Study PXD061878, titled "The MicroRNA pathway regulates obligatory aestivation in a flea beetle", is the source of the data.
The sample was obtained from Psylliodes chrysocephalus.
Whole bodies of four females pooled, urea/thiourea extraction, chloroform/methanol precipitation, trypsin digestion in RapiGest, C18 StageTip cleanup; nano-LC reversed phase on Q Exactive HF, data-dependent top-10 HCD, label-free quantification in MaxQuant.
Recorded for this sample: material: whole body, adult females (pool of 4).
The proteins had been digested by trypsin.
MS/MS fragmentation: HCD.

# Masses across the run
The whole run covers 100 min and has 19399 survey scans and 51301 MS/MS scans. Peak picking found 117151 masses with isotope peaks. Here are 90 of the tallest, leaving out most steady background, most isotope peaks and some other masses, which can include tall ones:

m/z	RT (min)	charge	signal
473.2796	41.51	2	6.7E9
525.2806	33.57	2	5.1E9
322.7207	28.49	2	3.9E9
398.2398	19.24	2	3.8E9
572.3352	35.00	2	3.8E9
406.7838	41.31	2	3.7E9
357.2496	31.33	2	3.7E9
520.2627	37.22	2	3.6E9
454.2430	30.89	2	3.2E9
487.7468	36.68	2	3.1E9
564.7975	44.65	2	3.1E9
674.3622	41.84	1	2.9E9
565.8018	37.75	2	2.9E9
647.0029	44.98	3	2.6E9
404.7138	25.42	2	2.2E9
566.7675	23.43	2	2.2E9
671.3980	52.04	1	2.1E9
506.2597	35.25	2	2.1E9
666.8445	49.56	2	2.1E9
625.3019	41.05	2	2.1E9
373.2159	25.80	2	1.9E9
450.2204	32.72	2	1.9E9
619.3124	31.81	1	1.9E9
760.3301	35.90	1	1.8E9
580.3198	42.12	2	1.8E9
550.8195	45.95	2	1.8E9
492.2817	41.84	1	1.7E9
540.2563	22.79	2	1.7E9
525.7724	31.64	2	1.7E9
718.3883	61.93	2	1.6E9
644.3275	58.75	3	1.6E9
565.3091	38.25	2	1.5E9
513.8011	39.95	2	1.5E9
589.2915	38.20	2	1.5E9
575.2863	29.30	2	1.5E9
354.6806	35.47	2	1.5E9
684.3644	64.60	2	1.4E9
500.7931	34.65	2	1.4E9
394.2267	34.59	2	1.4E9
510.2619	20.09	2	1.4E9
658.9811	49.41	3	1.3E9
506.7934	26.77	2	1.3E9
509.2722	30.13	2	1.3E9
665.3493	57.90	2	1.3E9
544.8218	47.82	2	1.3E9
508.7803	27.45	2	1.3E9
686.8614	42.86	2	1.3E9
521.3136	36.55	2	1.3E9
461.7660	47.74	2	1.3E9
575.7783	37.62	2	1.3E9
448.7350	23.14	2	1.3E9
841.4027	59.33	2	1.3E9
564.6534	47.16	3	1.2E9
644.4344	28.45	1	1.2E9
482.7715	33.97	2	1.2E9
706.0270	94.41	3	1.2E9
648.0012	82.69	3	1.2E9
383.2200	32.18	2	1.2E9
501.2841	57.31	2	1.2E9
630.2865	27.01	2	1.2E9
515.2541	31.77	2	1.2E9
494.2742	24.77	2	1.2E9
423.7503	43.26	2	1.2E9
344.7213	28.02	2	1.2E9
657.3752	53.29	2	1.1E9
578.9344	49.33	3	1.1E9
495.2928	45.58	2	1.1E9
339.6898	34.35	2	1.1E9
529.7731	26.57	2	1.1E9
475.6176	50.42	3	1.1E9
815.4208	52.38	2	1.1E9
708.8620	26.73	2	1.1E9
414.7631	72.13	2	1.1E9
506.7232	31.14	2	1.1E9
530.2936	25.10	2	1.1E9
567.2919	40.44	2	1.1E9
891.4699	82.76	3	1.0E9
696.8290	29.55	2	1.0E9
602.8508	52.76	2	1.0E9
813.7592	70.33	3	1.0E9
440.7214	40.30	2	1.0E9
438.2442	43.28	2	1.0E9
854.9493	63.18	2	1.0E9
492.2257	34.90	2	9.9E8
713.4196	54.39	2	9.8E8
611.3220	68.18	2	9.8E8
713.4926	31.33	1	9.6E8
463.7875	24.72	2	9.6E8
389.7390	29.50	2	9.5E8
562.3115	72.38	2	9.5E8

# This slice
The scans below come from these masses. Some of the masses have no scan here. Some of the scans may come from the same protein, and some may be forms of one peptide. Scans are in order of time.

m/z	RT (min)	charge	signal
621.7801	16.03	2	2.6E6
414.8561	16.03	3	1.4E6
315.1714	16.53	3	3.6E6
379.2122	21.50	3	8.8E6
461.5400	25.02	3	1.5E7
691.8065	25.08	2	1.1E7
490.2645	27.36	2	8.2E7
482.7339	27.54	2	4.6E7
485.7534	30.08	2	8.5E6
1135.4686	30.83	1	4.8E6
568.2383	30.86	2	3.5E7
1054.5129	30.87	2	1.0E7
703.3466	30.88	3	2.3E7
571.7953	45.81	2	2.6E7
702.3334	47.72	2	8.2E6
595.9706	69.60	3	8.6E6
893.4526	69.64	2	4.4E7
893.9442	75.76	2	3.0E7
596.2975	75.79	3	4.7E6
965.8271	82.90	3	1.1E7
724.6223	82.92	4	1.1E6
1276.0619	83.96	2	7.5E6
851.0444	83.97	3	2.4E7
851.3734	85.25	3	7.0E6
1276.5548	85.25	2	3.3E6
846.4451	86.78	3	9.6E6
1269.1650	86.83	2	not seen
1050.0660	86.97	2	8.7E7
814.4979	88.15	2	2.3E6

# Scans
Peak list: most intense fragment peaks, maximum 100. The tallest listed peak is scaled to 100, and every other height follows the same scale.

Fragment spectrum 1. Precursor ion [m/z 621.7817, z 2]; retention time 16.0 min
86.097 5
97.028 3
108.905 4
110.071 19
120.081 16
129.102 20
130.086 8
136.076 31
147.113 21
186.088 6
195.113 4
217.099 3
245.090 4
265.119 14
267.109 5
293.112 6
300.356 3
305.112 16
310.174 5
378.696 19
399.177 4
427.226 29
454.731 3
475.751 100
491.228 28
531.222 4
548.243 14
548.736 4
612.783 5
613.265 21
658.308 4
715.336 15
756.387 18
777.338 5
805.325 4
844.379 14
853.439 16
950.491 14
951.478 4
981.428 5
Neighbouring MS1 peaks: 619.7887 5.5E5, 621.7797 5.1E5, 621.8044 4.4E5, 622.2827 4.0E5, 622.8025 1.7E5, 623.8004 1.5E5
Best candidate: FNHEYNQYK
Posterior probability: 99%
Alternatives: -
From: MICOS complex subunit (PSYICH_LOCUS14930, A0A9P0GNQ3)
Fragment assignments: 147.113 (y1), 310.174 (y2), 715.336 (y5), 844.379 (y6), 981.428 (y7), 491.228 (y7²⁺), 548.243 (y8²⁺), 399.177 (b3), 805.325 (b6), 548.736 (b8²⁺), 129.102 (y1-H2O), 130.086 (y1-NH3), 245.090 (b2-NH3), 612.783 (precursor-H2O²⁺), 613.265 (precursor-NH3²⁺), 265.119 (internal EY-CO), 267.109 (internal HE), 293.112 (internal EY), 110.071 (H immonium), 120.081 (F immonium), 136.076 (Y immonium)

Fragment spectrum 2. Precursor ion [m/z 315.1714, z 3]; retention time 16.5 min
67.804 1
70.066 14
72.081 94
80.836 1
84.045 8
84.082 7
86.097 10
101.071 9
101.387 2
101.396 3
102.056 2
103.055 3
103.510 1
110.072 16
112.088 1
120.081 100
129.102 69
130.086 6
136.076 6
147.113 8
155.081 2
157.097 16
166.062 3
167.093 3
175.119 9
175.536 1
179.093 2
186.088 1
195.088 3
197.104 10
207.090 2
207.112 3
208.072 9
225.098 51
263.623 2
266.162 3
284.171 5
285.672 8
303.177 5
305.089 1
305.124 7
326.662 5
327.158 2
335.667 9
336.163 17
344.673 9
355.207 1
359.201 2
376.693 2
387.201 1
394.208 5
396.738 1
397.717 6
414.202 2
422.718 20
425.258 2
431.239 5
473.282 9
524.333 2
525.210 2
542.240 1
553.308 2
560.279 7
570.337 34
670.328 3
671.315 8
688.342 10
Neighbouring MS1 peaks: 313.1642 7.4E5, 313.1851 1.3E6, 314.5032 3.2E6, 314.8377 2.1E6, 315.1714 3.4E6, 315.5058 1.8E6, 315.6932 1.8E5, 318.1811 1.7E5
Best candidate: VGVQEFHK
Posterior probability: 99%
Alternatives: -
From: MICOS complex subunit (PSYICH_LOCUS14930, A0A9P0GNQ3)
Fragment assignments: 147.113 (y1), 284.171 (y2), 431.239 (y3), 560.279 (y4), 688.342 (y5), 344.673 (y5²⁺), 394.208 (y6²⁺), 422.718 (y7²⁺), 157.097 (b2), 130.086 (y1-NH3), 266.162 (y2-H2O), 670.328 (y5-H2O), 671.315 (y5-NH3), 335.667 (y5-H2O²⁺), 336.163 (y5-NH3²⁺), 414.202 (y7-NH3²⁺), 129.102 (a2), 72.081 (V immonium), 84.045 (E-H2O immonium), 84.082 (K-NH3 immonium), 101.071 (Q immonium), 102.056 (E immonium), 110.072 (H immonium), 120.081 (F immonium)

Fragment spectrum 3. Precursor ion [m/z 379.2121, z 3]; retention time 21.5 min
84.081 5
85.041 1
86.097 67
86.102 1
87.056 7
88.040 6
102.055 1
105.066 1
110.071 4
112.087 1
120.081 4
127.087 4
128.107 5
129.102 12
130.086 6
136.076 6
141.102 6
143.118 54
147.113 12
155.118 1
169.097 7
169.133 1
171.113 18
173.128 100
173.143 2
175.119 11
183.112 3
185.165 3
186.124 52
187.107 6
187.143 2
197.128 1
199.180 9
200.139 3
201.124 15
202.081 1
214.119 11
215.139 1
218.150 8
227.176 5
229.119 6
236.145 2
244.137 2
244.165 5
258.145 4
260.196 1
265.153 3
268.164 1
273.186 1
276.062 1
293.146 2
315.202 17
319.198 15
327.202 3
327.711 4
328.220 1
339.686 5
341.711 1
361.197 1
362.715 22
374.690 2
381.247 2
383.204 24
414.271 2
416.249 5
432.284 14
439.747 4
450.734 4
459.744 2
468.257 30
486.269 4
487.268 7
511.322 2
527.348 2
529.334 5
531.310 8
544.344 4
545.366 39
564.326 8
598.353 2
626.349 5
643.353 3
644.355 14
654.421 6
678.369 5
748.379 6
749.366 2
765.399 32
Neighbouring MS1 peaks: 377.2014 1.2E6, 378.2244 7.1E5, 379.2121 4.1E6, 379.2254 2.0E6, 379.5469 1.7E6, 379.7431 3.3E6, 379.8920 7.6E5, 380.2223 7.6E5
Best candidate: SIGISNFNKR
Posterior probability: 50%
Alternatives: SIGLSNFNKR (prob. 50%)
Leucine and isoleucine cannot be told apart here.
From: NADP-dependent oxidoreductase domain-containing protein (PSYICH_LOCUS6027, A0A9P0CJZ4)
Fragment assignments for the leading candidate: 175.119 (y1), 564.326 (y4), 678.369 (y5), 339.686 (y5²⁺), 765.399 (y6), 383.204 (y6²⁺), 439.747 (y7²⁺), 468.257 (y8²⁺), 201.124 (b2), 258.145 (b3), 748.379 (y6-NH3), 374.690 (y6-NH3²⁺), 459.744 (y8-NH3²⁺), 183.112 (b2-H2O), 173.128 (a2), 84.081 (K-NH3 immonium), 86.097 (L/I immonium), 87.056 (N immonium), 112.087 (R-NH3 immonium), 120.081 (F immonium)

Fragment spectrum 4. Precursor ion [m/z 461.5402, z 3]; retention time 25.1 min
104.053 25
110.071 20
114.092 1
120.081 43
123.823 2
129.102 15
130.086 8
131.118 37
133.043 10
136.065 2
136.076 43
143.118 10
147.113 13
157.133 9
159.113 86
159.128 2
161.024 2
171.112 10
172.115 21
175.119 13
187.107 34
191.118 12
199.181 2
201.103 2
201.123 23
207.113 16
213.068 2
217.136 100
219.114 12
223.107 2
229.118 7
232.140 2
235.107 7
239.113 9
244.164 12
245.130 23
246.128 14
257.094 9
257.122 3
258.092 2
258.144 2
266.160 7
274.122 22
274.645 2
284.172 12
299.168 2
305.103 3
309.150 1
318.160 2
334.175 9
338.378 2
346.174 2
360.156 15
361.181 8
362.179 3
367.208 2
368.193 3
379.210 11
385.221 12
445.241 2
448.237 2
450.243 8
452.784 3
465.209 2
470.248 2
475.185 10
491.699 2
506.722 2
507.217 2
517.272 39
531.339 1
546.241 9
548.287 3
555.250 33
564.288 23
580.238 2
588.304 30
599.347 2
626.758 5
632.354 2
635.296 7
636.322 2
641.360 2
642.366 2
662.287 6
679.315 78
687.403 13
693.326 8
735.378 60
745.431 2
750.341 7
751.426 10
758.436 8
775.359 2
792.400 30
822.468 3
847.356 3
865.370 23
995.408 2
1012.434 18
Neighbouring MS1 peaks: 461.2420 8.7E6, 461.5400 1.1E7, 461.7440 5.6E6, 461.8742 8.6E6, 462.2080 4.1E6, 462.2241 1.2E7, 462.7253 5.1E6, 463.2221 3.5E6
Best candidate: IC[+57.0215]PFDDSYTHK
Posterior probability: 99%
Alternatives: -
From: NADP-dependent oxidoreductase domain-containing protein (PSYICH_LOCUS6027, A0A9P0CJZ4)
Fragment assignments: 147.113 (y1), 284.172 (y2), 385.221 (y3), 548.287 (y4), 274.645 (y4²⁺), 318.160 (y5²⁺), 750.341 (y6), 865.370 (y7), 1012.434 (y8), 506.722 (y8²⁺), 555.250 (y9²⁺), 274.122 (b2), 129.102 (y1-H2O), 130.086 (y1-NH3), 266.160 (y2-H2O), 367.208 (y3-H2O), 368.193 (y3-NH3), 847.356 (y7-H2O), 995.408 (y8-NH3), 546.241 (y9-H2O²⁺), 626.758 (y10-NH3²⁺), 246.128 (a2), 360.156 (internal PFD), 475.185 (internal PFDD), 110.071 (H immonium), 120.081 (F immonium), 133.043 (C(cam) immonium), 136.076 (Y immonium)

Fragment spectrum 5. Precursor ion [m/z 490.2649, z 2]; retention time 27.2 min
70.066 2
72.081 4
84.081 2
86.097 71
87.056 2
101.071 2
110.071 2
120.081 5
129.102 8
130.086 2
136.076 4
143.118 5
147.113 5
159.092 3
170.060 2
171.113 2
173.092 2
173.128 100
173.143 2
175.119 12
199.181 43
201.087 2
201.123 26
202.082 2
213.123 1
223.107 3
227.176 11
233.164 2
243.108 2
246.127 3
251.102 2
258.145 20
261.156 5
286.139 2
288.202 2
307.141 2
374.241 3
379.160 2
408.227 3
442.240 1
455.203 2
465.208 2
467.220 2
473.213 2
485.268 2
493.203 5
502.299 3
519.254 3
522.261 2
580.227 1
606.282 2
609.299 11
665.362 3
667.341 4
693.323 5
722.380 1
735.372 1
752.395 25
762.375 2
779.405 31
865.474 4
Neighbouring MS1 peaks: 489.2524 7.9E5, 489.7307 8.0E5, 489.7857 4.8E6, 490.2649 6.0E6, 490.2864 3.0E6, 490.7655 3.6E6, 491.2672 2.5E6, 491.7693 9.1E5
Best candidate: SIGISNFNK
Posterior probability: 50%
Alternatives: SIGLSNFNK (prob. 50%)
Leucine and isoleucine cannot be told apart here.
From: NADP-dependent oxidoreductase domain-containing protein (PSYICH_LOCUS6027, A0A9P0CJZ4)
Fragment assignments for the leading candidate: 147.113 (y1), 261.156 (y2), 408.227 (y3), 609.299 (y5), 722.380 (y6), 779.405 (y7), 201.123 (b2), 258.145 (b3), 129.102 (y1-H2O), 130.086 (y1-NH3), 762.375 (y7-NH3), 173.128 (a2), 143.118 (internal IG-CO), 171.113 (internal IG), 202.082 (internal SN), 84.081 (K-NH3 immonium), 86.097 (L/I immonium), 87.056 (N immonium), 120.081 (F immonium)

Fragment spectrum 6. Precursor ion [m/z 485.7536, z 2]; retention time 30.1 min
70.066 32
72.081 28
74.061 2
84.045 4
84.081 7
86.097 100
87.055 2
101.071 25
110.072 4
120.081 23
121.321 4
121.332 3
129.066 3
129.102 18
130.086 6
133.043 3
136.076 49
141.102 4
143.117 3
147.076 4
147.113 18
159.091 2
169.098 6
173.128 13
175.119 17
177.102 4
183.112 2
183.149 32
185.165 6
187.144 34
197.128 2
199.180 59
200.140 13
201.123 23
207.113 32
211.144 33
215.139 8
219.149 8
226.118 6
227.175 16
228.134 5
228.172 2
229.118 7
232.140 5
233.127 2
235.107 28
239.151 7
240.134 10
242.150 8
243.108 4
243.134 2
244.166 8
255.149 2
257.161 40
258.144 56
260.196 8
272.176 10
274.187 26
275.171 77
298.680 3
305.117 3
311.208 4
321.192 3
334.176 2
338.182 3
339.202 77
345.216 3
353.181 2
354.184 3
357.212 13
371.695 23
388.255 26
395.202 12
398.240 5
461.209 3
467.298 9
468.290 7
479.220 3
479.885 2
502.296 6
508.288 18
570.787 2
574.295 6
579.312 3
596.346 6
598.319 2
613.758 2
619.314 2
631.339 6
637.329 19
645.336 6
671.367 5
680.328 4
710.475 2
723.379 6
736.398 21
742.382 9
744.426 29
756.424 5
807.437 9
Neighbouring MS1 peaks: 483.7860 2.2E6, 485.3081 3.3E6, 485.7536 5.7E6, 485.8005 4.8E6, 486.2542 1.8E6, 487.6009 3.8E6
Best candidate: YAVEIGYR
Posterior probability: 99%
Alternatives: -
From: a variant or close relative of NADP-dependent oxidoreductase domain-containing protein (PSYICH_LOCUS6027, A0A9P0CJZ4)
Fragment assignments: 175.119 (y1), 338.182 (y2), 395.202 (y3), 508.288 (y4), 637.329 (y5), 736.398 (y6), 807.437 (y7), 235.107 (b2), 334.176 (b3), 619.314 (y5-H2O), 207.113 (a2), 72.081 (V immonium), 84.045 (E-H2O immonium), 86.097 (L/I immonium), 136.076 (Y immonium)

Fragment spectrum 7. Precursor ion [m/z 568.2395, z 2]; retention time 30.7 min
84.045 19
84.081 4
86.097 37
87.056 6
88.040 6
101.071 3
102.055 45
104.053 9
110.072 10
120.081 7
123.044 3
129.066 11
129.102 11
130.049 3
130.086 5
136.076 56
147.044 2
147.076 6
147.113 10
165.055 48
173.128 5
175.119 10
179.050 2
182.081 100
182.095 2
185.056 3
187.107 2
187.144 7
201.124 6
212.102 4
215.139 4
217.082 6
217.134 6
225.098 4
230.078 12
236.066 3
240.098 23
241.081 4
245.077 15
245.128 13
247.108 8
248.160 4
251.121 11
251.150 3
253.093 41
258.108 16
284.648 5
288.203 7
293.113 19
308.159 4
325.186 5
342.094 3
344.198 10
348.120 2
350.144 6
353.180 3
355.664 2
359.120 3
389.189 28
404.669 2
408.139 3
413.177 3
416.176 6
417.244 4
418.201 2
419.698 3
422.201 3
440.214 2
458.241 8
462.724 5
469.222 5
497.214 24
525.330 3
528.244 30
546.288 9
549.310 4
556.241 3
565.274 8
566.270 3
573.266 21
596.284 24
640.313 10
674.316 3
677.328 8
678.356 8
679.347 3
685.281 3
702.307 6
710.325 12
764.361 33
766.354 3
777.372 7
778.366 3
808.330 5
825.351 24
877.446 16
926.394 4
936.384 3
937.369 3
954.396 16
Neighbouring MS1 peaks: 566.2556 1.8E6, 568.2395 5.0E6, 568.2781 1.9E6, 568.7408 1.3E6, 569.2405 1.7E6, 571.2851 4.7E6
Best candidate: DHPFVNDEY
Posterior probability: 95%
Alternatives: -
From: NADP-dependent oxidoreductase domain-containing protein (PSYICH_LOCUS6027, A0A9P0CJZ4)
Fragment assignments: 182.081 (y1), 253.093 (b2), 350.144 (b3), 497.214 (b4), 596.284 (b5), 710.325 (b6), 355.664 (b6²⁺), 825.351 (b7), 413.177 (b7²⁺), 954.396 (b8), 293.113 (y2-H2O), 408.139 (y3-H2O), 808.330 (b7-NH3), 404.669 (b7-NH3²⁺), 936.384 (b8-H2O), 937.369 (b8-NH3), 88.040 (a1), 225.098 (a2), 469.222 (a4), 926.394 (a8), 344.198 (internal PFV), 359.120 (internal NDE), 458.241 (internal PFVN), 573.266 (internal PFVND), 702.307 (internal PFVNDE), 84.045 (E-H2O immonium), 87.056 (N immonium), 102.055 (E immonium), 110.072 (H immonium), 120.081 (F immonium), 136.076 (Y immonium)

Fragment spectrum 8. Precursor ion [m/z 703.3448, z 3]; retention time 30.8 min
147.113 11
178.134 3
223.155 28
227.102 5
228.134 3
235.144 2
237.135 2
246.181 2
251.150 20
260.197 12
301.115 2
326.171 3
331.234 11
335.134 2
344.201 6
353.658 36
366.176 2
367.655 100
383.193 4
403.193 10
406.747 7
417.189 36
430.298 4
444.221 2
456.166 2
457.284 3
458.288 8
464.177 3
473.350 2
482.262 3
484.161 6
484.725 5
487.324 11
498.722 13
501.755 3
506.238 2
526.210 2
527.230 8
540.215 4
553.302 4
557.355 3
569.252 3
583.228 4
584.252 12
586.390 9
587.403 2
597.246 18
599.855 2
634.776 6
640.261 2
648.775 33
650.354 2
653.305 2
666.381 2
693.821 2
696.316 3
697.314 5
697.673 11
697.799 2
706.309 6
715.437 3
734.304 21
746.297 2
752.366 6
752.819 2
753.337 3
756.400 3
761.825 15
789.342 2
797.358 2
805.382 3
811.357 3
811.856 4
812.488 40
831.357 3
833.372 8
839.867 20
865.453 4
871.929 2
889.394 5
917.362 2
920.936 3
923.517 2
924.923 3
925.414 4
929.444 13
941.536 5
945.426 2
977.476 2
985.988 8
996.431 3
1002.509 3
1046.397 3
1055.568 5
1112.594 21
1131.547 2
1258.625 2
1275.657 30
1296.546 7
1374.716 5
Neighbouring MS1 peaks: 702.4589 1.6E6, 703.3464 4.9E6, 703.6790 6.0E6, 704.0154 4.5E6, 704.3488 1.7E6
Best candidate: HIDC[+57.0215]AHVYGNEPEVGVALK
Posterior probability: 99%
Alternatives: -
From: NADP-dependent oxidoreductase domain-containing protein (PSYICH_LOCUS6027, A0A9P0CJZ4)
Fragment assignments: 147.113 (y1), 260.197 (y2), 331.234 (y3), 430.298 (y4), 487.324 (y5), 586.390 (y6), 715.437 (y7), 812.488 (y8), 406.747 (y8²⁺), 941.536 (y9), 1055.568 (y10), 1112.594 (y11), 1275.657 (y12), 1374.716 (y13), 756.400 (y14²⁺), 871.929 (y16²⁺), 929.444 (y17²⁺), 985.988 (y18²⁺), 251.150 (b2), 366.176 (b3), 526.210 (b4), 597.246 (b5), 734.304 (b6), 367.655 (b6²⁺), 833.372 (b7), 417.189 (b7²⁺), 996.431 (b8), 498.722 (b8²⁺), 527.230 (b9²⁺), 584.252 (b10²⁺), 1296.546 (b11), 648.775 (b11²⁺), 761.825 (b13²⁺), 811.357 (b14²⁺), 839.867 (b15²⁺), 889.394 (b16²⁺), 924.923 (b17²⁺), 923.517 (y9-H2O), 1258.625 (y12-NH3), 920.936 (y17-NH3²⁺), 977.476 (y18-NH3²⁺), 640.261 (b11-NH3²⁺), 752.819 (b13-H2O²⁺), 831.357 (b15-NH3²⁺), 223.155 (a2), 569.252 (a5), 706.309 (a6), 805.382 (a7), 697.673 (precursor-NH3³⁺), 227.102 (internal EP), 228.134 (internal GVA), 237.135 (internal HV), 301.115 (internal GNE), 326.171 (internal PEV), 335.134 (internal YGN), 383.193 (internal PEVG), 464.177 (internal YGNE), 482.262 (internal PEVGV), 484.161 (internal DC[+57.0215]AH), 553.302 (internal PEVGVA), 811.856 (b14²⁺ 13C)

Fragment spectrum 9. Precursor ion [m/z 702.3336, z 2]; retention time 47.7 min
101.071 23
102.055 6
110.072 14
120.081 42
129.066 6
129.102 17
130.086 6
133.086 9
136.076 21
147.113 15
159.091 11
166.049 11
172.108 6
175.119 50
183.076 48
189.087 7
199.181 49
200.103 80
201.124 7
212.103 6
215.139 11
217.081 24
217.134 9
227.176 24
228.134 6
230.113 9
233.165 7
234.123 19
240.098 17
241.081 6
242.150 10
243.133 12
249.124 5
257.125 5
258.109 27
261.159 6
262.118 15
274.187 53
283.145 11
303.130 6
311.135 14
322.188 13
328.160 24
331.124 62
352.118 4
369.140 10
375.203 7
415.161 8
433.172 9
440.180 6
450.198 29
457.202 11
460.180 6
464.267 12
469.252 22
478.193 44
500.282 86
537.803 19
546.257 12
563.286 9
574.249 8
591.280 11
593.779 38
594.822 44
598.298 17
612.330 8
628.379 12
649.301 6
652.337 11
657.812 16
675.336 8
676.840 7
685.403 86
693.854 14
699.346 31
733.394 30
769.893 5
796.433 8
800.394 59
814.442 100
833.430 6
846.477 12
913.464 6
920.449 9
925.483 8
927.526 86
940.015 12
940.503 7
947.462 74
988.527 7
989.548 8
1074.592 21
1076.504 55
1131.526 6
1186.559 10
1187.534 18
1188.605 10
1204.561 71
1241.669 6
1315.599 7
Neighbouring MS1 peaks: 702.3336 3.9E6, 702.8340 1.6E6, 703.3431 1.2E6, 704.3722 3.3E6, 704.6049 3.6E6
Best candidate: AQQEFTTEFFR
Posterior probability: 99%
Alternatives: -
From: Secretory carrier-associated membrane protein (PSYICH_LOCUS4301, A0A9P0G7U1)
Fragment assignments: 175.119 (y1), 322.188 (y2), 469.252 (y3), 598.298 (y4), 699.346 (y5), 800.394 (y6), 947.462 (y7), 1076.504 (y8), 1204.561 (y9), 200.103 (b2), 328.160 (b3), 457.202 (b4), 1186.559 (y9-H2O), 1187.534 (y9-NH3), 593.779 (y9-H2O²⁺), 1315.599 (y10-NH3), 657.812 (y10-H2O²⁺), 183.076 (b2-NH3), 311.135 (b3-NH3), 440.180 (b4-NH3), 172.108 (a2), 101.071 (Q immonium), 102.055 (E immonium), 120.081 (F immonium)

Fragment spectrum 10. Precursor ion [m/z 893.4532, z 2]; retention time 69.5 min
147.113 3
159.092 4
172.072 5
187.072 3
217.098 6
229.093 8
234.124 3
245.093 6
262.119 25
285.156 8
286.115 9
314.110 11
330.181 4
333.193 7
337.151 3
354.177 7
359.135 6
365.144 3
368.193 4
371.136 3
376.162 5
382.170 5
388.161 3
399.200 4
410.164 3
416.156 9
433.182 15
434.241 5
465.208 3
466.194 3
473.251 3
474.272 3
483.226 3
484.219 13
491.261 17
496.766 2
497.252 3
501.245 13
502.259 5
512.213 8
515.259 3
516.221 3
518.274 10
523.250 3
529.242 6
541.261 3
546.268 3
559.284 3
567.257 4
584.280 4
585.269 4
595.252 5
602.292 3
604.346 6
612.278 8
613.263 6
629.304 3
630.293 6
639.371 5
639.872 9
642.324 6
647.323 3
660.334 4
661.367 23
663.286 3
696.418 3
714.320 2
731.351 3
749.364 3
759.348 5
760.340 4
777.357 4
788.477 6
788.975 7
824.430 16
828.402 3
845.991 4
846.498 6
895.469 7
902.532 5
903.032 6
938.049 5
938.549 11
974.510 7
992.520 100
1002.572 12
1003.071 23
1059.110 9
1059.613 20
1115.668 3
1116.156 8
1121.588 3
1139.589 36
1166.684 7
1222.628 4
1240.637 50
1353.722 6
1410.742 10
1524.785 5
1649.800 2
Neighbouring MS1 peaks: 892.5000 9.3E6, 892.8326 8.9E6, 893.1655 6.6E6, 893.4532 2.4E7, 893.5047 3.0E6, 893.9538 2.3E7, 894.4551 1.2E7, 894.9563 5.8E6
Best candidate: FNNGLTFPAYGLGTWK
Posterior probability: 99%
Alternatives: -
From: NADP-dependent oxidoreductase domain-containing protein (PSYICH_LOCUS6027, A0A9P0CJZ4)
Fragment assignments: 147.113 (y1), 333.193 (y2), 434.241 (y3), 491.261 (y4), 604.346 (y5), 661.367 (y6), 824.430 (y7), 895.469 (y8), 992.520 (y9), 496.766 (y9²⁺), 1139.589 (y10), 1240.637 (y11), 1353.722 (y12), 1410.742 (y13), 1524.785 (y14), 262.119 (b2), 376.162 (b3), 433.182 (b4), 546.268 (b5), 473.251 (y4-H2O), 974.510 (y9-H2O), 1121.588 (y10-H2O), 1222.628 (y11-H2O), 245.093 (b2-NH3), 359.135 (b3-NH3), 416.156 (b4-NH3), 529.242 (b5-NH3), 629.304 (b6-H2O), 630.293 (b6-NH3), 777.357 (b7-NH3), 234.124 (a2), 518.274 (a5), 172.072 (internal NG), 229.093 (internal NN), 285.156 (internal NGL), 286.115 (internal NNG), 399.200 (internal NNGL), 559.284 (internal PAYGLG), 159.092 (W immonium)

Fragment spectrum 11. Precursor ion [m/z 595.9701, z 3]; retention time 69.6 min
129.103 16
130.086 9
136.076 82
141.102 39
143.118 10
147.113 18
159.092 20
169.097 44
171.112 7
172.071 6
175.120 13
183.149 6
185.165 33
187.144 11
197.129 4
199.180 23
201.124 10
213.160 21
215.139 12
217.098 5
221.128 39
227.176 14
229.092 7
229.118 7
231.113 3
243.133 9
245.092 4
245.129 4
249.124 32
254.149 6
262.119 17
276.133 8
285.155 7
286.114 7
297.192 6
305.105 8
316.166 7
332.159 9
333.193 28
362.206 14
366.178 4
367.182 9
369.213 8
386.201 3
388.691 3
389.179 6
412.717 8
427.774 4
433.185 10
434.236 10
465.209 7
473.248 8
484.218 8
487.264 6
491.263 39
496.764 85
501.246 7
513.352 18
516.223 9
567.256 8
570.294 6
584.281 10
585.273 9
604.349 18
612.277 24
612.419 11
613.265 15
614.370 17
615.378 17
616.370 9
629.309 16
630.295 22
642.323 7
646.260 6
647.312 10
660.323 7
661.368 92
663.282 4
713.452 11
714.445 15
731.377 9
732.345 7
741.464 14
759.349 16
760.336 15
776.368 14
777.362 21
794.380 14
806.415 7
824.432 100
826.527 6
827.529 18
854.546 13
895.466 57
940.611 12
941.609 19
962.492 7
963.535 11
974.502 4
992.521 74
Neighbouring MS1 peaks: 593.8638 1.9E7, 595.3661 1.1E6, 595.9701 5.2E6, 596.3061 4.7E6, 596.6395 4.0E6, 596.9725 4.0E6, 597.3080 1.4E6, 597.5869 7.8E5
The same neutral mass as scan 10, in a different charge state and at about the same time. Recurring here: scan 10's y3, y4, y5, y6, y7, y8, y9 and y9²⁺.
Best candidate: FNNGLTFPAYGLGTWK
Posterior probability: 99%
Alternatives: -
From: NADP-dependent oxidoreductase domain-containing protein (PSYICH_LOCUS6027, A0A9P0CJZ4)
Fragment assignments: 147.113 (y1), 333.193 (y2), 434.236 (y3), 491.263 (y4), 604.349 (y5), 661.368 (y6), 824.432 (y7), 412.717 (y7²⁺), 895.466 (y8), 992.521 (y9), 496.764 (y9²⁺), 570.294 (y10²⁺), 262.119 (b2), 433.185 (b4), 647.312 (b6), 794.380 (b7), 129.103 (y1-H2O), 130.086 (y1-NH3), 316.166 (y2-NH3), 473.248 (y4-H2O), 806.415 (y7-H2O), 974.502 (y9-H2O), 245.092 (b2-NH3), 629.309 (b6-H2O), 630.295 (b6-NH3), 776.368 (b7-H2O), 777.362 (b7-NH3), 141.102 (internal PA-CO), 143.118 (internal GL-CO), 169.097 (internal PA), 171.112 (internal GL), 172.071 (internal NG), 187.144 (internal LT-CO), 197.129 (internal LT-H2O), 215.139 (internal LT), 221.128 (internal TF-CO), 229.092 (internal NN), 231.113 (internal TF-H2O), 245.129 (internal FP), 249.124 (internal TF), 285.155 (internal NGL), 286.114 (internal NNG), 332.159 (internal PAY), 362.206 (internal LTF), 386.201 (internal NGLT), 136.076 (Y immonium), 159.092 (W immonium)

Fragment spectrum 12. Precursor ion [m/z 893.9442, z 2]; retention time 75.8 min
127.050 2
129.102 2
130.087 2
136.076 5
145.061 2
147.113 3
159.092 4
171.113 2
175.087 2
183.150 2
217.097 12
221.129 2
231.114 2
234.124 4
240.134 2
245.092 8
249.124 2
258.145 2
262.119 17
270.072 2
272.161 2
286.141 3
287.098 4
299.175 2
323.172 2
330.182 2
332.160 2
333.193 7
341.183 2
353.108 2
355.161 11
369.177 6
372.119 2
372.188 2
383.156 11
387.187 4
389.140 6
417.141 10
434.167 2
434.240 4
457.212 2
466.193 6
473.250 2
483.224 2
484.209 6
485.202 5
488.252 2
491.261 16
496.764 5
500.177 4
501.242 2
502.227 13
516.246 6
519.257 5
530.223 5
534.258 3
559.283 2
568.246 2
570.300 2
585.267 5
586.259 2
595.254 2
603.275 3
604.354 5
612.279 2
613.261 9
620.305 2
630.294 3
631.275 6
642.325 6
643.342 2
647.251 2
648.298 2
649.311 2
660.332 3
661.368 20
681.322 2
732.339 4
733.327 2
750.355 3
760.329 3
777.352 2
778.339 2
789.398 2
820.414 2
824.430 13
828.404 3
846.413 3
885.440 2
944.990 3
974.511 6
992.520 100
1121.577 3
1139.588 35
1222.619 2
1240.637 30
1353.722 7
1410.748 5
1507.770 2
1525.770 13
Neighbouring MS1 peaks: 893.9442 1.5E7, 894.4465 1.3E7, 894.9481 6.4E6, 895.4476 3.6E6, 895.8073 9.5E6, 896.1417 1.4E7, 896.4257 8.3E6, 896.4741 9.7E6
Compared with scan 10, this peptide measures about 0.98 Da heavier. Shared peaks include scan 10's y6, y7, y9, y9²⁺, y10, y11, y12 and y13. Moved by the same mass: that scan's b4 to 434.167, y14 to 1525.770.
Best candidate: FNN[+0.9840]GLTFPAYGLGTWK
Posterior probability: 99%
Alternatives: -
From: NADP-dependent oxidoreductase domain-containing protein (PSYICH_LOCUS6027, A0A9P0CJZ4)
Fragment assignments: 147.113 (y1), 333.193 (y2), 434.240 (y3), 491.261 (y4), 661.368 (y6), 824.430 (y7), 992.520 (y9), 496.764 (y9²⁺), 1139.588 (y10), 570.300 (y10²⁺), 1240.637 (y11), 1353.722 (y12), 1410.748 (y13), 1525.770 (y14), 820.414 (y15²⁺), 262.119 (b2), 434.167 (b4), 648.298 (b6), 129.102 (y1-H2O), 130.087 (y1-NH3), 473.250 (y4-H2O), 974.511 (y9-H2O), 488.252 (y9-NH3²⁺), 1121.577 (y10-H2O), 1222.619 (y11-H2O), 1507.770 (y14-H2O), 245.092 (b2-NH3), 417.141 (b4-NH3), 530.223 (b5-NH3), 630.294 (b6-H2O), 631.275 (b6-NH3), 777.352 (b7-H2O), 778.339 (b7-NH3), 234.124 (a2), 620.305 (a6), 171.113 (internal GL), 221.129 (internal TF-CO), 231.114 (internal TF-H2O), 249.124 (internal TF), 272.161 (internal GLT), 286.141 (internal N[+0.9840]GL), 287.098 (internal NN[+0.9840]G), 332.160 (internal PAY), 387.187 (internal N[+0.9840]GLT), 136.076 (Y immonium), 159.092 (W immonium)

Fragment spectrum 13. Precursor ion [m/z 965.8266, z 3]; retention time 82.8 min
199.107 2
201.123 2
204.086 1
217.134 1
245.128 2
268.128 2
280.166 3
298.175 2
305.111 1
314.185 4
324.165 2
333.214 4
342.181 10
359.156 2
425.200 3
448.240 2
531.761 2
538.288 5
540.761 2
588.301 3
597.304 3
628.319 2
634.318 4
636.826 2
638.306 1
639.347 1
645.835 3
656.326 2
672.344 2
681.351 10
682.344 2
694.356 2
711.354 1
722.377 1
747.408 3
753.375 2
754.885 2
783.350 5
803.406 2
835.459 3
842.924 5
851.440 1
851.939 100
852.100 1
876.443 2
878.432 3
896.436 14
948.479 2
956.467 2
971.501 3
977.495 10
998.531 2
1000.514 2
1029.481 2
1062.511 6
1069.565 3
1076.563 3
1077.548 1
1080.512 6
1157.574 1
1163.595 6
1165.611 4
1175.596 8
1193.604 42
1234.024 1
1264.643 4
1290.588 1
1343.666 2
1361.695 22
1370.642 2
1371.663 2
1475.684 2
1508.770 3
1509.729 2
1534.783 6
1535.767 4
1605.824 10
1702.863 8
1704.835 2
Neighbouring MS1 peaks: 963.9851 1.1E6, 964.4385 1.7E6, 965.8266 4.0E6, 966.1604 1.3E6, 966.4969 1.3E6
Best candidate: KDDPPTELPSLPPFPTSVTELWDSVK
Posterior probability: 99%
Alternatives: -
From: MICOS complex subunit (PSYICH_LOCUS14930, A0A9P0GNQ3)
Fragment assignments: 333.214 (y3), 448.240 (y4), 634.318 (y5), 747.408 (y6), 876.443 (y7), 977.495 (y8), 1076.563 (y9), 1163.595 (y10), 1264.643 (y11), 1361.695 (y12), 681.351 (y12²⁺), 1508.770 (y13), 754.885 (y13²⁺), 1605.824 (y14), 803.406 (y14²⁺), 1702.863 (y15), 851.939 (y15²⁺), 1000.514 (y18²⁺), 359.156 (b3), 783.350 (b7), 896.436 (b8), 1080.512 (b10), 540.761 (b10²⁺), 1193.604 (b11), 597.304 (b11²⁺), 645.835 (b12²⁺), 694.356 (b13²⁺), 1534.783 (b14), 672.344 (y12-H2O²⁺), 842.924 (y15-H2O²⁺), 268.128 (b5-H2O²⁺), 878.432 (b8-H2O), 1062.511 (b10-H2O), 531.761 (b10-H2O²⁺), 1175.596 (b11-H2O), 588.301 (b11-H2O²⁺), 636.826 (b12-H2O²⁺), 1165.611 (a11), 199.107 (internal PT), 201.123 (internal SL), 217.134 (internal PF-CO), 245.128 (internal PF), 280.166 (internal LPS-H2O), 298.175 (internal LPS), 342.181 (internal PPF), 425.200 (internal PPTE), 538.288 (internal PPTEL), 639.347 (internal PSLPPF)

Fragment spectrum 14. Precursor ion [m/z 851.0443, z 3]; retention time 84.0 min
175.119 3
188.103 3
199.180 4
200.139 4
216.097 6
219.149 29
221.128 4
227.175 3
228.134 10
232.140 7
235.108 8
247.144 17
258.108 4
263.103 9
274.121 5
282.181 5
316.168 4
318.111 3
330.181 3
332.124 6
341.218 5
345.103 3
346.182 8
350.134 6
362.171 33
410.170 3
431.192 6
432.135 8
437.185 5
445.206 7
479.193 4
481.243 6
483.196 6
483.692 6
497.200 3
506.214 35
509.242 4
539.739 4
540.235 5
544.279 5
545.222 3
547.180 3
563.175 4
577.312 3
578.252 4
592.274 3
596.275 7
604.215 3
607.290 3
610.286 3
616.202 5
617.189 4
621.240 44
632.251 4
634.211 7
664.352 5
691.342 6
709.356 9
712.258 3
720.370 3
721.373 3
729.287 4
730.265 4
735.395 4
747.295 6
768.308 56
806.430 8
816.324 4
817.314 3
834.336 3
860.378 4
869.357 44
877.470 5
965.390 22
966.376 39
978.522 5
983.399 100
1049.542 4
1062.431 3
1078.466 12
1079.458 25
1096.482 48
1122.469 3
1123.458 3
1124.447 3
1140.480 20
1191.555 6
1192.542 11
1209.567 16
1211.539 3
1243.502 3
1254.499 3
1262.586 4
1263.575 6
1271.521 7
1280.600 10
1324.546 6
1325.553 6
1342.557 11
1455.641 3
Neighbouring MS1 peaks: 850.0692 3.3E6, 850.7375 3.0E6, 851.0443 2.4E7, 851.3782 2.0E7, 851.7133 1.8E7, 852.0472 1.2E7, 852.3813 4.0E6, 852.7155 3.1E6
Best candidate: VFDFSLSNDDMALLNTFDC[+57.0215]NGR
Posterior probability: 99%
Alternatives: -
From: NADP-dependent oxidoreductase domain-containing protein (PSYICH_LOCUS6027, A0A9P0CJZ4)
Fragment assignments: 175.119 (y1), 232.140 (y2), 346.182 (y3), 506.214 (y4), 621.240 (y5), 768.308 (y6), 869.357 (y7), 983.399 (y8), 1096.482 (y9), 1209.567 (y10), 1280.600 (y11), 247.144 (b2), 362.171 (b3), 509.242 (b4), 596.275 (b5), 709.356 (b6), 1140.480 (b10), 1271.521 (b11), 1342.557 (b12), 1455.641 (b13), 604.215 (y5-NH3), 965.390 (y8-H2O), 966.376 (y8-NH3), 483.196 (y8-H2O²⁺), 483.692 (y8-NH3²⁺), 1078.466 (y9-H2O), 1079.458 (y9-NH3), 539.739 (y9-H2O²⁺), 540.235 (y9-NH3²⁺), 1191.555 (y10-H2O), 1192.542 (y10-NH3), 1262.586 (y11-H2O), 1263.575 (y11-NH3), 691.342 (b6-H2O), 1122.469 (b10-H2O), 1123.458 (b10-NH3), 1254.499 (b11-NH3), 1324.546 (b12-H2O), 219.149 (a2), 481.243 (a4), 188.103 (internal NT-CO), 199.180 (internal LL-CO), 200.139 (internal LN-CO), 216.097 (internal NT), 227.175 (internal LL), 228.134 (internal LN), 235.108 (internal FS), 263.103 (internal FD), 316.168 (internal MAL), 318.111 (internal DMA), 332.124 (internal DFS-H2O), 341.218 (internal LLN), 345.103 (internal NDD), 350.134 (internal DFS), 410.170 (internal FDF), 431.192 (internal DMAL), 432.135 (internal SNDD), 497.200 (internal FDFS), 1325.553 (b12-H2O 13C)
Likely interfering peptide: LC[+57.0215]YVALDFEQEMATAAASTSLEK, 3+, precursor 850.07. Ions: 274.121 (b2), 437.185 (b3), 607.290 (b5), 664.352 (y6), 720.370 (b6), 806.430 (y8), 1049.542 (y11)

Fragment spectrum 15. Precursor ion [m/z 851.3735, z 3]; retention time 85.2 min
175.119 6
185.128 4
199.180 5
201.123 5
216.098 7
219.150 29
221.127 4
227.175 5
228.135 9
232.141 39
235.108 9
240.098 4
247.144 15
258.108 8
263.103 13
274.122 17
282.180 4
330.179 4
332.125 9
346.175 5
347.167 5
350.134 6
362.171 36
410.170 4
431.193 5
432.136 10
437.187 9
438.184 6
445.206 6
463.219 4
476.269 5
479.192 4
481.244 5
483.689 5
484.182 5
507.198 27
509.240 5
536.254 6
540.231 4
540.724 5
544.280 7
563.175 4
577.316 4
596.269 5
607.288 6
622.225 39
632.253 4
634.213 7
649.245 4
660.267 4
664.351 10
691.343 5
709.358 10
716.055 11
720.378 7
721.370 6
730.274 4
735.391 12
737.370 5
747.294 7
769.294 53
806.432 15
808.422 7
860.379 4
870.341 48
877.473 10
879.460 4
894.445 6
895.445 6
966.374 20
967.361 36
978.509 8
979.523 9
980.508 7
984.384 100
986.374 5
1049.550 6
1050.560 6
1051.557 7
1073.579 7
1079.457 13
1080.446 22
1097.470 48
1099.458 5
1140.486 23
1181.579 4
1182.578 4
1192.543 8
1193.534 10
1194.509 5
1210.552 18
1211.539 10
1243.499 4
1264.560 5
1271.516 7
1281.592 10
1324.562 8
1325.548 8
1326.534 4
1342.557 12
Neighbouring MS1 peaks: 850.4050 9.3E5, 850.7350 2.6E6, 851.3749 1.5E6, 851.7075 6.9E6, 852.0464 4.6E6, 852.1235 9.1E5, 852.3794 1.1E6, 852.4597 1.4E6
Compared with scan 14, the neutral mass is about 0.99 Da heavier. Recurring here: scan 14's b4, b5, b6, b10, b11, b12, y1 and y2. Shifted by that mass: that scan's y3 to 347.167, y4 to 507.198, y5 to 622.225, y6 to 769.294, y7 to 870.341.
Best candidate: VFDFSLSNDDMALLNTFDC[+57.0215]N[+0.9840]GR
Posterior probability: 99%
Alternatives: -
From: NADP-dependent oxidoreductase domain-containing protein (PSYICH_LOCUS6027, A0A9P0CJZ4)
Fragment assignments: 175.119 (y1), 232.141 (y2), 347.167 (y3), 507.198 (y4), 622.225 (y5), 769.294 (y6), 870.341 (y7), 984.384 (y8), 1097.470 (y9), 1210.552 (y10), 1281.592 (y11), 247.144 (b2), 362.171 (b3), 509.240 (b4), 596.269 (b5), 709.358 (b6), 1140.486 (b10), 1271.516 (b11), 1342.557 (b12), 966.374 (y8-H2O), 967.361 (y8-NH3), 483.689 (y8-H2O²⁺), 484.182 (y8-NH3²⁺), 1079.457 (y9-H2O), 1080.446 (y9-NH3), 540.231 (y9-H2O²⁺), 540.724 (y9-NH3²⁺), 1192.543 (y10-H2O), 1193.534 (y10-NH3), 1264.560 (y11-NH3), 691.343 (b6-H2O), 1324.562 (b12-H2O), 1325.548 (b12-NH3), 219.150 (a2), 481.244 (a4), 185.128 (internal AL), 199.180 (internal LL-CO), 201.123 (internal SL), 216.098 (internal NT), 227.175 (internal LL), 228.135 (internal LN), 235.108 (internal FS), 263.103 (internal FD), 332.125 (internal DFS-H2O), 350.134 (internal DFS), 410.170 (internal FDF), 431.193 (internal DMAL), 432.136 (internal SNDD), 463.219 (internal DFSL)

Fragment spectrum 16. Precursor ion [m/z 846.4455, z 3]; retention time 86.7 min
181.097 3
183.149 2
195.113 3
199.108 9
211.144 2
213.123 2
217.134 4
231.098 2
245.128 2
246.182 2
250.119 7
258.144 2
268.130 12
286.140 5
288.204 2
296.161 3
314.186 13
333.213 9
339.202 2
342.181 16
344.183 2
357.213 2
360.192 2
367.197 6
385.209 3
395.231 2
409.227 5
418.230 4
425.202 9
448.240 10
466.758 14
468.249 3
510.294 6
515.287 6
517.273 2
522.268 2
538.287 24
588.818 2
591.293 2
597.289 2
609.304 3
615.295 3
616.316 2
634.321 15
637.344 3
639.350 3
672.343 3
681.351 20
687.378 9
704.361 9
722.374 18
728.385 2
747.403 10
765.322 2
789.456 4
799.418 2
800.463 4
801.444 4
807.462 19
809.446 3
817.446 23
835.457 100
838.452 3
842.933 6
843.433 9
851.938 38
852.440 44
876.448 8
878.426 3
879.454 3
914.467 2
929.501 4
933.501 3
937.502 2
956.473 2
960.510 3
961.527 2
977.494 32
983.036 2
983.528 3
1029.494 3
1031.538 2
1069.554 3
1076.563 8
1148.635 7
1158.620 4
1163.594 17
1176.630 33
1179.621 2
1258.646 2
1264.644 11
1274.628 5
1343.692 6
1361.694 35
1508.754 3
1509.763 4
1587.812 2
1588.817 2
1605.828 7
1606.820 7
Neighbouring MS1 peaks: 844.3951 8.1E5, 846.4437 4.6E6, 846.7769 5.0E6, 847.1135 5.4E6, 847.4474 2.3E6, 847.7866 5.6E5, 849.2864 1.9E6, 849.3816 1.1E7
Against scan 13, this peptide measures about 358.14 Da lighter. Recurring here: that scan's y9, y10, y11, y12, y12²⁺, y13, y14 and y15²⁺. Shifted by that mass: that scan's b7 to 425.202 (b4 here), b8 to 538.287 (b5 here), b10 to 722.374 (b7 here), b11 to 835.457 (b8 here), b14 to 1176.630 (b11 here).
Best candidate: PPTELPSLPPFPTSVTELWDSVK
Posterior probability: 99%
Alternatives: -
From: MICOS complex subunit (PSYICH_LOCUS14930, A0A9P0GNQ3)
Fragment assignments: 246.182 (y2), 333.213 (y3), 448.240 (y4), 634.321 (y5), 747.403 (y6), 876.448 (y7), 977.494 (y8), 1076.563 (y9), 1163.594 (y10), 1264.644 (y11), 1361.694 (y12), 681.351 (y12²⁺), 1508.754 (y13), 1605.828 (y14), 851.938 (y15²⁺), 195.113 (b2), 296.161 (b3), 425.202 (b4), 538.287 (b5), 722.374 (b7), 835.457 (b8), 1176.630 (b11), 1343.692 (y12-H2O), 672.343 (y12-H2O²⁺), 1587.812 (y14-H2O), 842.933 (y15-H2O²⁺), 843.433 (y15-NH3²⁺), 704.361 (b7-H2O), 817.446 (b8-H2O), 1158.620 (b11-H2O), 510.294 (a5), 807.462 (a8), 1148.635 (a11), 181.097 (internal PT-H2O), 183.149 (internal LP-CO), 199.108 (internal PT), 211.144 (internal LP), 217.134 (internal PF-CO), 231.098 (internal TE), 245.128 (internal PF), 268.130 (internal PTS-H2O), 286.140 (internal PTS), 342.181 (internal PPF), 344.183 (internal TEL), 385.209 (internal PTSV), 395.231 (internal PSLP), 615.295 (internal PTSVTE), 639.350 (internal PSLPPF), 852.440 (y15²⁺ 13C), 1509.763 (y13 13C), 1588.817 (y14-H2O 13C), 1606.820 (y14 13C)

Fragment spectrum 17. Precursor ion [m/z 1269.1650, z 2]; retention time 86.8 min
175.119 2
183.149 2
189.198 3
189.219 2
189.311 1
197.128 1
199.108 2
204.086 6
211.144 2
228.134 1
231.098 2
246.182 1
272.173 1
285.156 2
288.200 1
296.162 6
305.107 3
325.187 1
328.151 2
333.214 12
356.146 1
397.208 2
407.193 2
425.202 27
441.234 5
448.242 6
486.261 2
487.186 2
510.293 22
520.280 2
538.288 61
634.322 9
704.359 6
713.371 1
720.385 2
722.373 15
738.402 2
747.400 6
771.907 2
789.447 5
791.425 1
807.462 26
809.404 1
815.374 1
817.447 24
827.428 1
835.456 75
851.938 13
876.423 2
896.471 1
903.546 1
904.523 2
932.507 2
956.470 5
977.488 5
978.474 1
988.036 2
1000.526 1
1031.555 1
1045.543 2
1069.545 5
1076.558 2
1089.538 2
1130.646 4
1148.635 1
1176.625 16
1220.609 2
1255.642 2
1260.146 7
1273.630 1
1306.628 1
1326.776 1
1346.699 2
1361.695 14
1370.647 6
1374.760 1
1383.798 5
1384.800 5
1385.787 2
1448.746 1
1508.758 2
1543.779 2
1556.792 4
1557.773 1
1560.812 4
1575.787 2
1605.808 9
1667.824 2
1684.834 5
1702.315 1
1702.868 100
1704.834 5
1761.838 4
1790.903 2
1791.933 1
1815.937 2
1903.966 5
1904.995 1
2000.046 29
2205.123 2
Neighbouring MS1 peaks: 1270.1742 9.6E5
The same neutral mass as scan 16, in a different charge state and at about the same time. Shared peaks include that scan's y5, y6, y8, y9, y12, y13, y14 and y15²⁺.
Best candidate: PPTELPSLPPFPTSVTELWDSVK
Posterior probability: 99%
Alternatives: -
From: MICOS complex subunit (PSYICH_LOCUS14930, A0A9P0GNQ3)
Fragment assignments: 246.182 (y2), 333.214 (y3), 448.242 (y4), 634.322 (y5), 747.400 (y6), 977.488 (y8), 1076.558 (y9), 1361.695 (y12), 1508.758 (y13), 1605.808 (y14), 1702.868 (y15), 851.938 (y15²⁺), 1815.937 (y16), 2000.046 (y18), 1000.526 (y18²⁺), 296.162 (b3), 425.202 (b4), 538.288 (b5), 722.373 (b7), 835.456 (b8), 932.507 (b9), 1176.625 (b11), 1560.812 (b15), 1790.903 (b17), 2205.123 (b20), 1684.834 (y15-H2O), 407.193 (b4-H2O), 520.280 (b5-H2O), 704.359 (b7-H2O), 817.447 (b8-H2O), 397.208 (a4), 510.293 (a5), 807.462 (a8), 1148.635 (a11), 1260.146 (precursor-H2O²⁺), 183.149 (internal LP-CO), 199.108 (internal PT), 211.144 (internal LP), 231.098 (internal TE), 328.151 (internal PTE), 441.234 (internal PTEL)

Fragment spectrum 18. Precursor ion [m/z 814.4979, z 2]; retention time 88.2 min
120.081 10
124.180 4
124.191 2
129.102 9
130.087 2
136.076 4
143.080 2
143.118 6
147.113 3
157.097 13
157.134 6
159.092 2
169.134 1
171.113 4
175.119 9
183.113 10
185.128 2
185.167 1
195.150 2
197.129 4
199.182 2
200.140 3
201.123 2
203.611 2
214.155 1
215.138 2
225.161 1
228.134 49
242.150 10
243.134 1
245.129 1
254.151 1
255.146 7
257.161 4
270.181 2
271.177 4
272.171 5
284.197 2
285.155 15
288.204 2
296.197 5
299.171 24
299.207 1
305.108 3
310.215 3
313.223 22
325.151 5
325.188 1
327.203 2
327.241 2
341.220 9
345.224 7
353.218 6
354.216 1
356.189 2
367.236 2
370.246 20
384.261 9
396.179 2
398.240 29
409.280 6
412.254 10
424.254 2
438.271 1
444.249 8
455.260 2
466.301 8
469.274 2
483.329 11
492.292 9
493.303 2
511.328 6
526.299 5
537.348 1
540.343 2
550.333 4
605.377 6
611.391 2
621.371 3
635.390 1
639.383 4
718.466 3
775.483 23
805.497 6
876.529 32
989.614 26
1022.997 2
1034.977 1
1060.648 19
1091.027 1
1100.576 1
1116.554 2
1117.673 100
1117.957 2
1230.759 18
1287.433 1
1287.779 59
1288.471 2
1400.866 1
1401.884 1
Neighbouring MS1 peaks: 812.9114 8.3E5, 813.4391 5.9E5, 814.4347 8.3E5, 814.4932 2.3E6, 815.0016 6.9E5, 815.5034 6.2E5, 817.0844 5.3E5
Best candidate: VGAIGIGALTGLIFGLR
Posterior probability: 99%
Alternatives: -
From: MICOS complex subunit (PSYICH_LOCUS14930, A0A9P0GNQ3)
Fragment assignments: 175.119 (y1), 288.204 (y2), 345.224 (y3), 492.292 (y4), 605.377 (y5), 718.466 (y6), 775.483 (y7), 876.529 (y8), 989.614 (y9), 1060.648 (y10), 1117.673 (y11), 1230.759 (y12), 1287.779 (y13), 1400.866 (y14), 157.097 (b2), 228.134 (b3), 341.220 (b4), 398.240 (b5), 511.328 (b6), 639.383 (b8), 271.177 (y2-NH3), 635.390 (y13-H2O²⁺), 550.333 (b7-H2O), 621.371 (b8-H2O), 129.102 (a2), 200.140 (a3), 313.223 (a4), 370.246 (a5), 483.329 (a6), 611.391 (a8), 805.497 (precursor-H2O²⁺), 143.118 (internal IG-CO), 157.134 (internal AI-CO), 171.113 (internal IG), 185.128 (internal AI), 197.129 (internal LT-H2O), 215.138 (internal LT), 242.150 (internal GAI), 284.197 (internal IGI), 299.171 (internal GAIG), 120.081 (F immonium)

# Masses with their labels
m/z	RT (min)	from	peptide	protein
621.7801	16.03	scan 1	FNHEYNQYK	MICOS complex subunit (A0A9P0GNQ3)
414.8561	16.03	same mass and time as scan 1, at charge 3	FNHEYNQYK	MICOS complex subunit (A0A9P0GNQ3)
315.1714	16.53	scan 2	VGVQEFHK	MICOS complex subunit (A0A9P0GNQ3)
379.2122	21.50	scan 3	SIGISNFNKR (I or L uncertain)	NADP-dependent oxidoreductase domain-containing protein (A0A9P0CJZ4)
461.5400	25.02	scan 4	IC[+57.0215]PFDDSYTHK	NADP-dependent oxidoreductase domain-containing protein (A0A9P0CJZ4)
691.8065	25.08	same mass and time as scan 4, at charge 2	IC[+57.0215]PFDDSYTHK	NADP-dependent oxidoreductase domain-containing protein (A0A9P0CJZ4)
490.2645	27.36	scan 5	SIGISNFNK (I or L uncertain)	NADP-dependent oxidoreductase domain-containing protein (A0A9P0CJZ4)
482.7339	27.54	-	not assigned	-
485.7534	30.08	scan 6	YAVEIGYR	a variant or close relative of NADP-dependent oxidoreductase domain-containing protein (A0A9P0CJZ4)
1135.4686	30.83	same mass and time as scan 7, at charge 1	DHPFVNDEY	NADP-dependent oxidoreductase domain-containing protein (A0A9P0CJZ4)
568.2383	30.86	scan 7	DHPFVNDEY	NADP-dependent oxidoreductase domain-containing protein (A0A9P0CJZ4)
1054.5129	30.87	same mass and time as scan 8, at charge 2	HIDC[+57.0215]AHVYGNEPEVGVALK	NADP-dependent oxidoreductase domain-containing protein (A0A9P0CJZ4)
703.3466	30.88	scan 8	HIDC[+57.0215]AHVYGNEPEVGVALK	NADP-dependent oxidoreductase domain-containing protein (A0A9P0CJZ4)
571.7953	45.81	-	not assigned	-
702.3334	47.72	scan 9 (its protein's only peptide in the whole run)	AQQEFTTEFFR	Secretory carrier-associated membrane protein (A0A9P0G7U1) (rests on one peptide)
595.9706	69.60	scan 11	FNNGLTFPAYGLGTWK	NADP-dependent oxidoreductase domain-containing protein (A0A9P0CJZ4)
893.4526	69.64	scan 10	FNNGLTFPAYGLGTWK	NADP-dependent oxidoreductase domain-containing protein (A0A9P0CJZ4)
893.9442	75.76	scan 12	FNN[+0.9840]GLTFPAYGLGTWK	NADP-dependent oxidoreductase domain-containing protein (A0A9P0CJZ4)
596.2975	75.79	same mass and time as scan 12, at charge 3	FNN[+0.9840]GLTFPAYGLGTWK	NADP-dependent oxidoreductase domain-containing protein (A0A9P0CJZ4)
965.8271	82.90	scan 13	KDDPPTELPSLPPFPTSVTELWDSVK	MICOS complex subunit (A0A9P0GNQ3)
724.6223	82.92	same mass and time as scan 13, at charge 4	KDDPPTELPSLPPFPTSVTELWDSVK	MICOS complex subunit (A0A9P0GNQ3)
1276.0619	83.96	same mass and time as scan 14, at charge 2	VFDFSLSNDDMALLNTFDC[+57.0215]NGR	NADP-dependent oxidoreductase domain-containing protein (A0A9P0CJZ4)
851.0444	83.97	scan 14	VFDFSLSNDDMALLNTFDC[+57.0215]NGR	NADP-dependent oxidoreductase domain-containing protein (A0A9P0CJZ4)
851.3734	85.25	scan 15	VFDFSLSNDDMALLNTFDC[+57.0215]N[+0.9840]GR	NADP-dependent oxidoreductase domain-containing protein (A0A9P0CJZ4)
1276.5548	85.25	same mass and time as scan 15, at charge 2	VFDFSLSNDDMALLNTFDC[+57.0215]N[+0.9840]GR	NADP-dependent oxidoreductase domain-containing protein (A0A9P0CJZ4)
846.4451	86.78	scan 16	PPTELPSLPPFPTSVTELWDSVK	MICOS complex subunit (A0A9P0GNQ3)
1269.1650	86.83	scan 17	PPTELPSLPPFPTSVTELWDSVK	MICOS complex subunit (A0A9P0GNQ3)
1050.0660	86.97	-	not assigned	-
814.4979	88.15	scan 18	VGAIGIGALTGLIFGLR	MICOS complex subunit (A0A9P0GNQ3)

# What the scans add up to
- Scans 1, 2, 13, 16, 17 and 18: 5 peptides of MICOS complex subunit (PSYICH_LOCUS14930, A0A9P0GNQ3). These scans cover residues 81-89, 91-98, 120-136 and 189-214 of its 243 residues.
- Scans 3, 4, 5, 6, 7, 8, 10, 11, 12, 14 and 15: 8 peptides of NADP-dependent oxidoreductase domain-containing protein (PSYICH_LOCUS6027, A0A9P0CJZ4) or of its close relatives.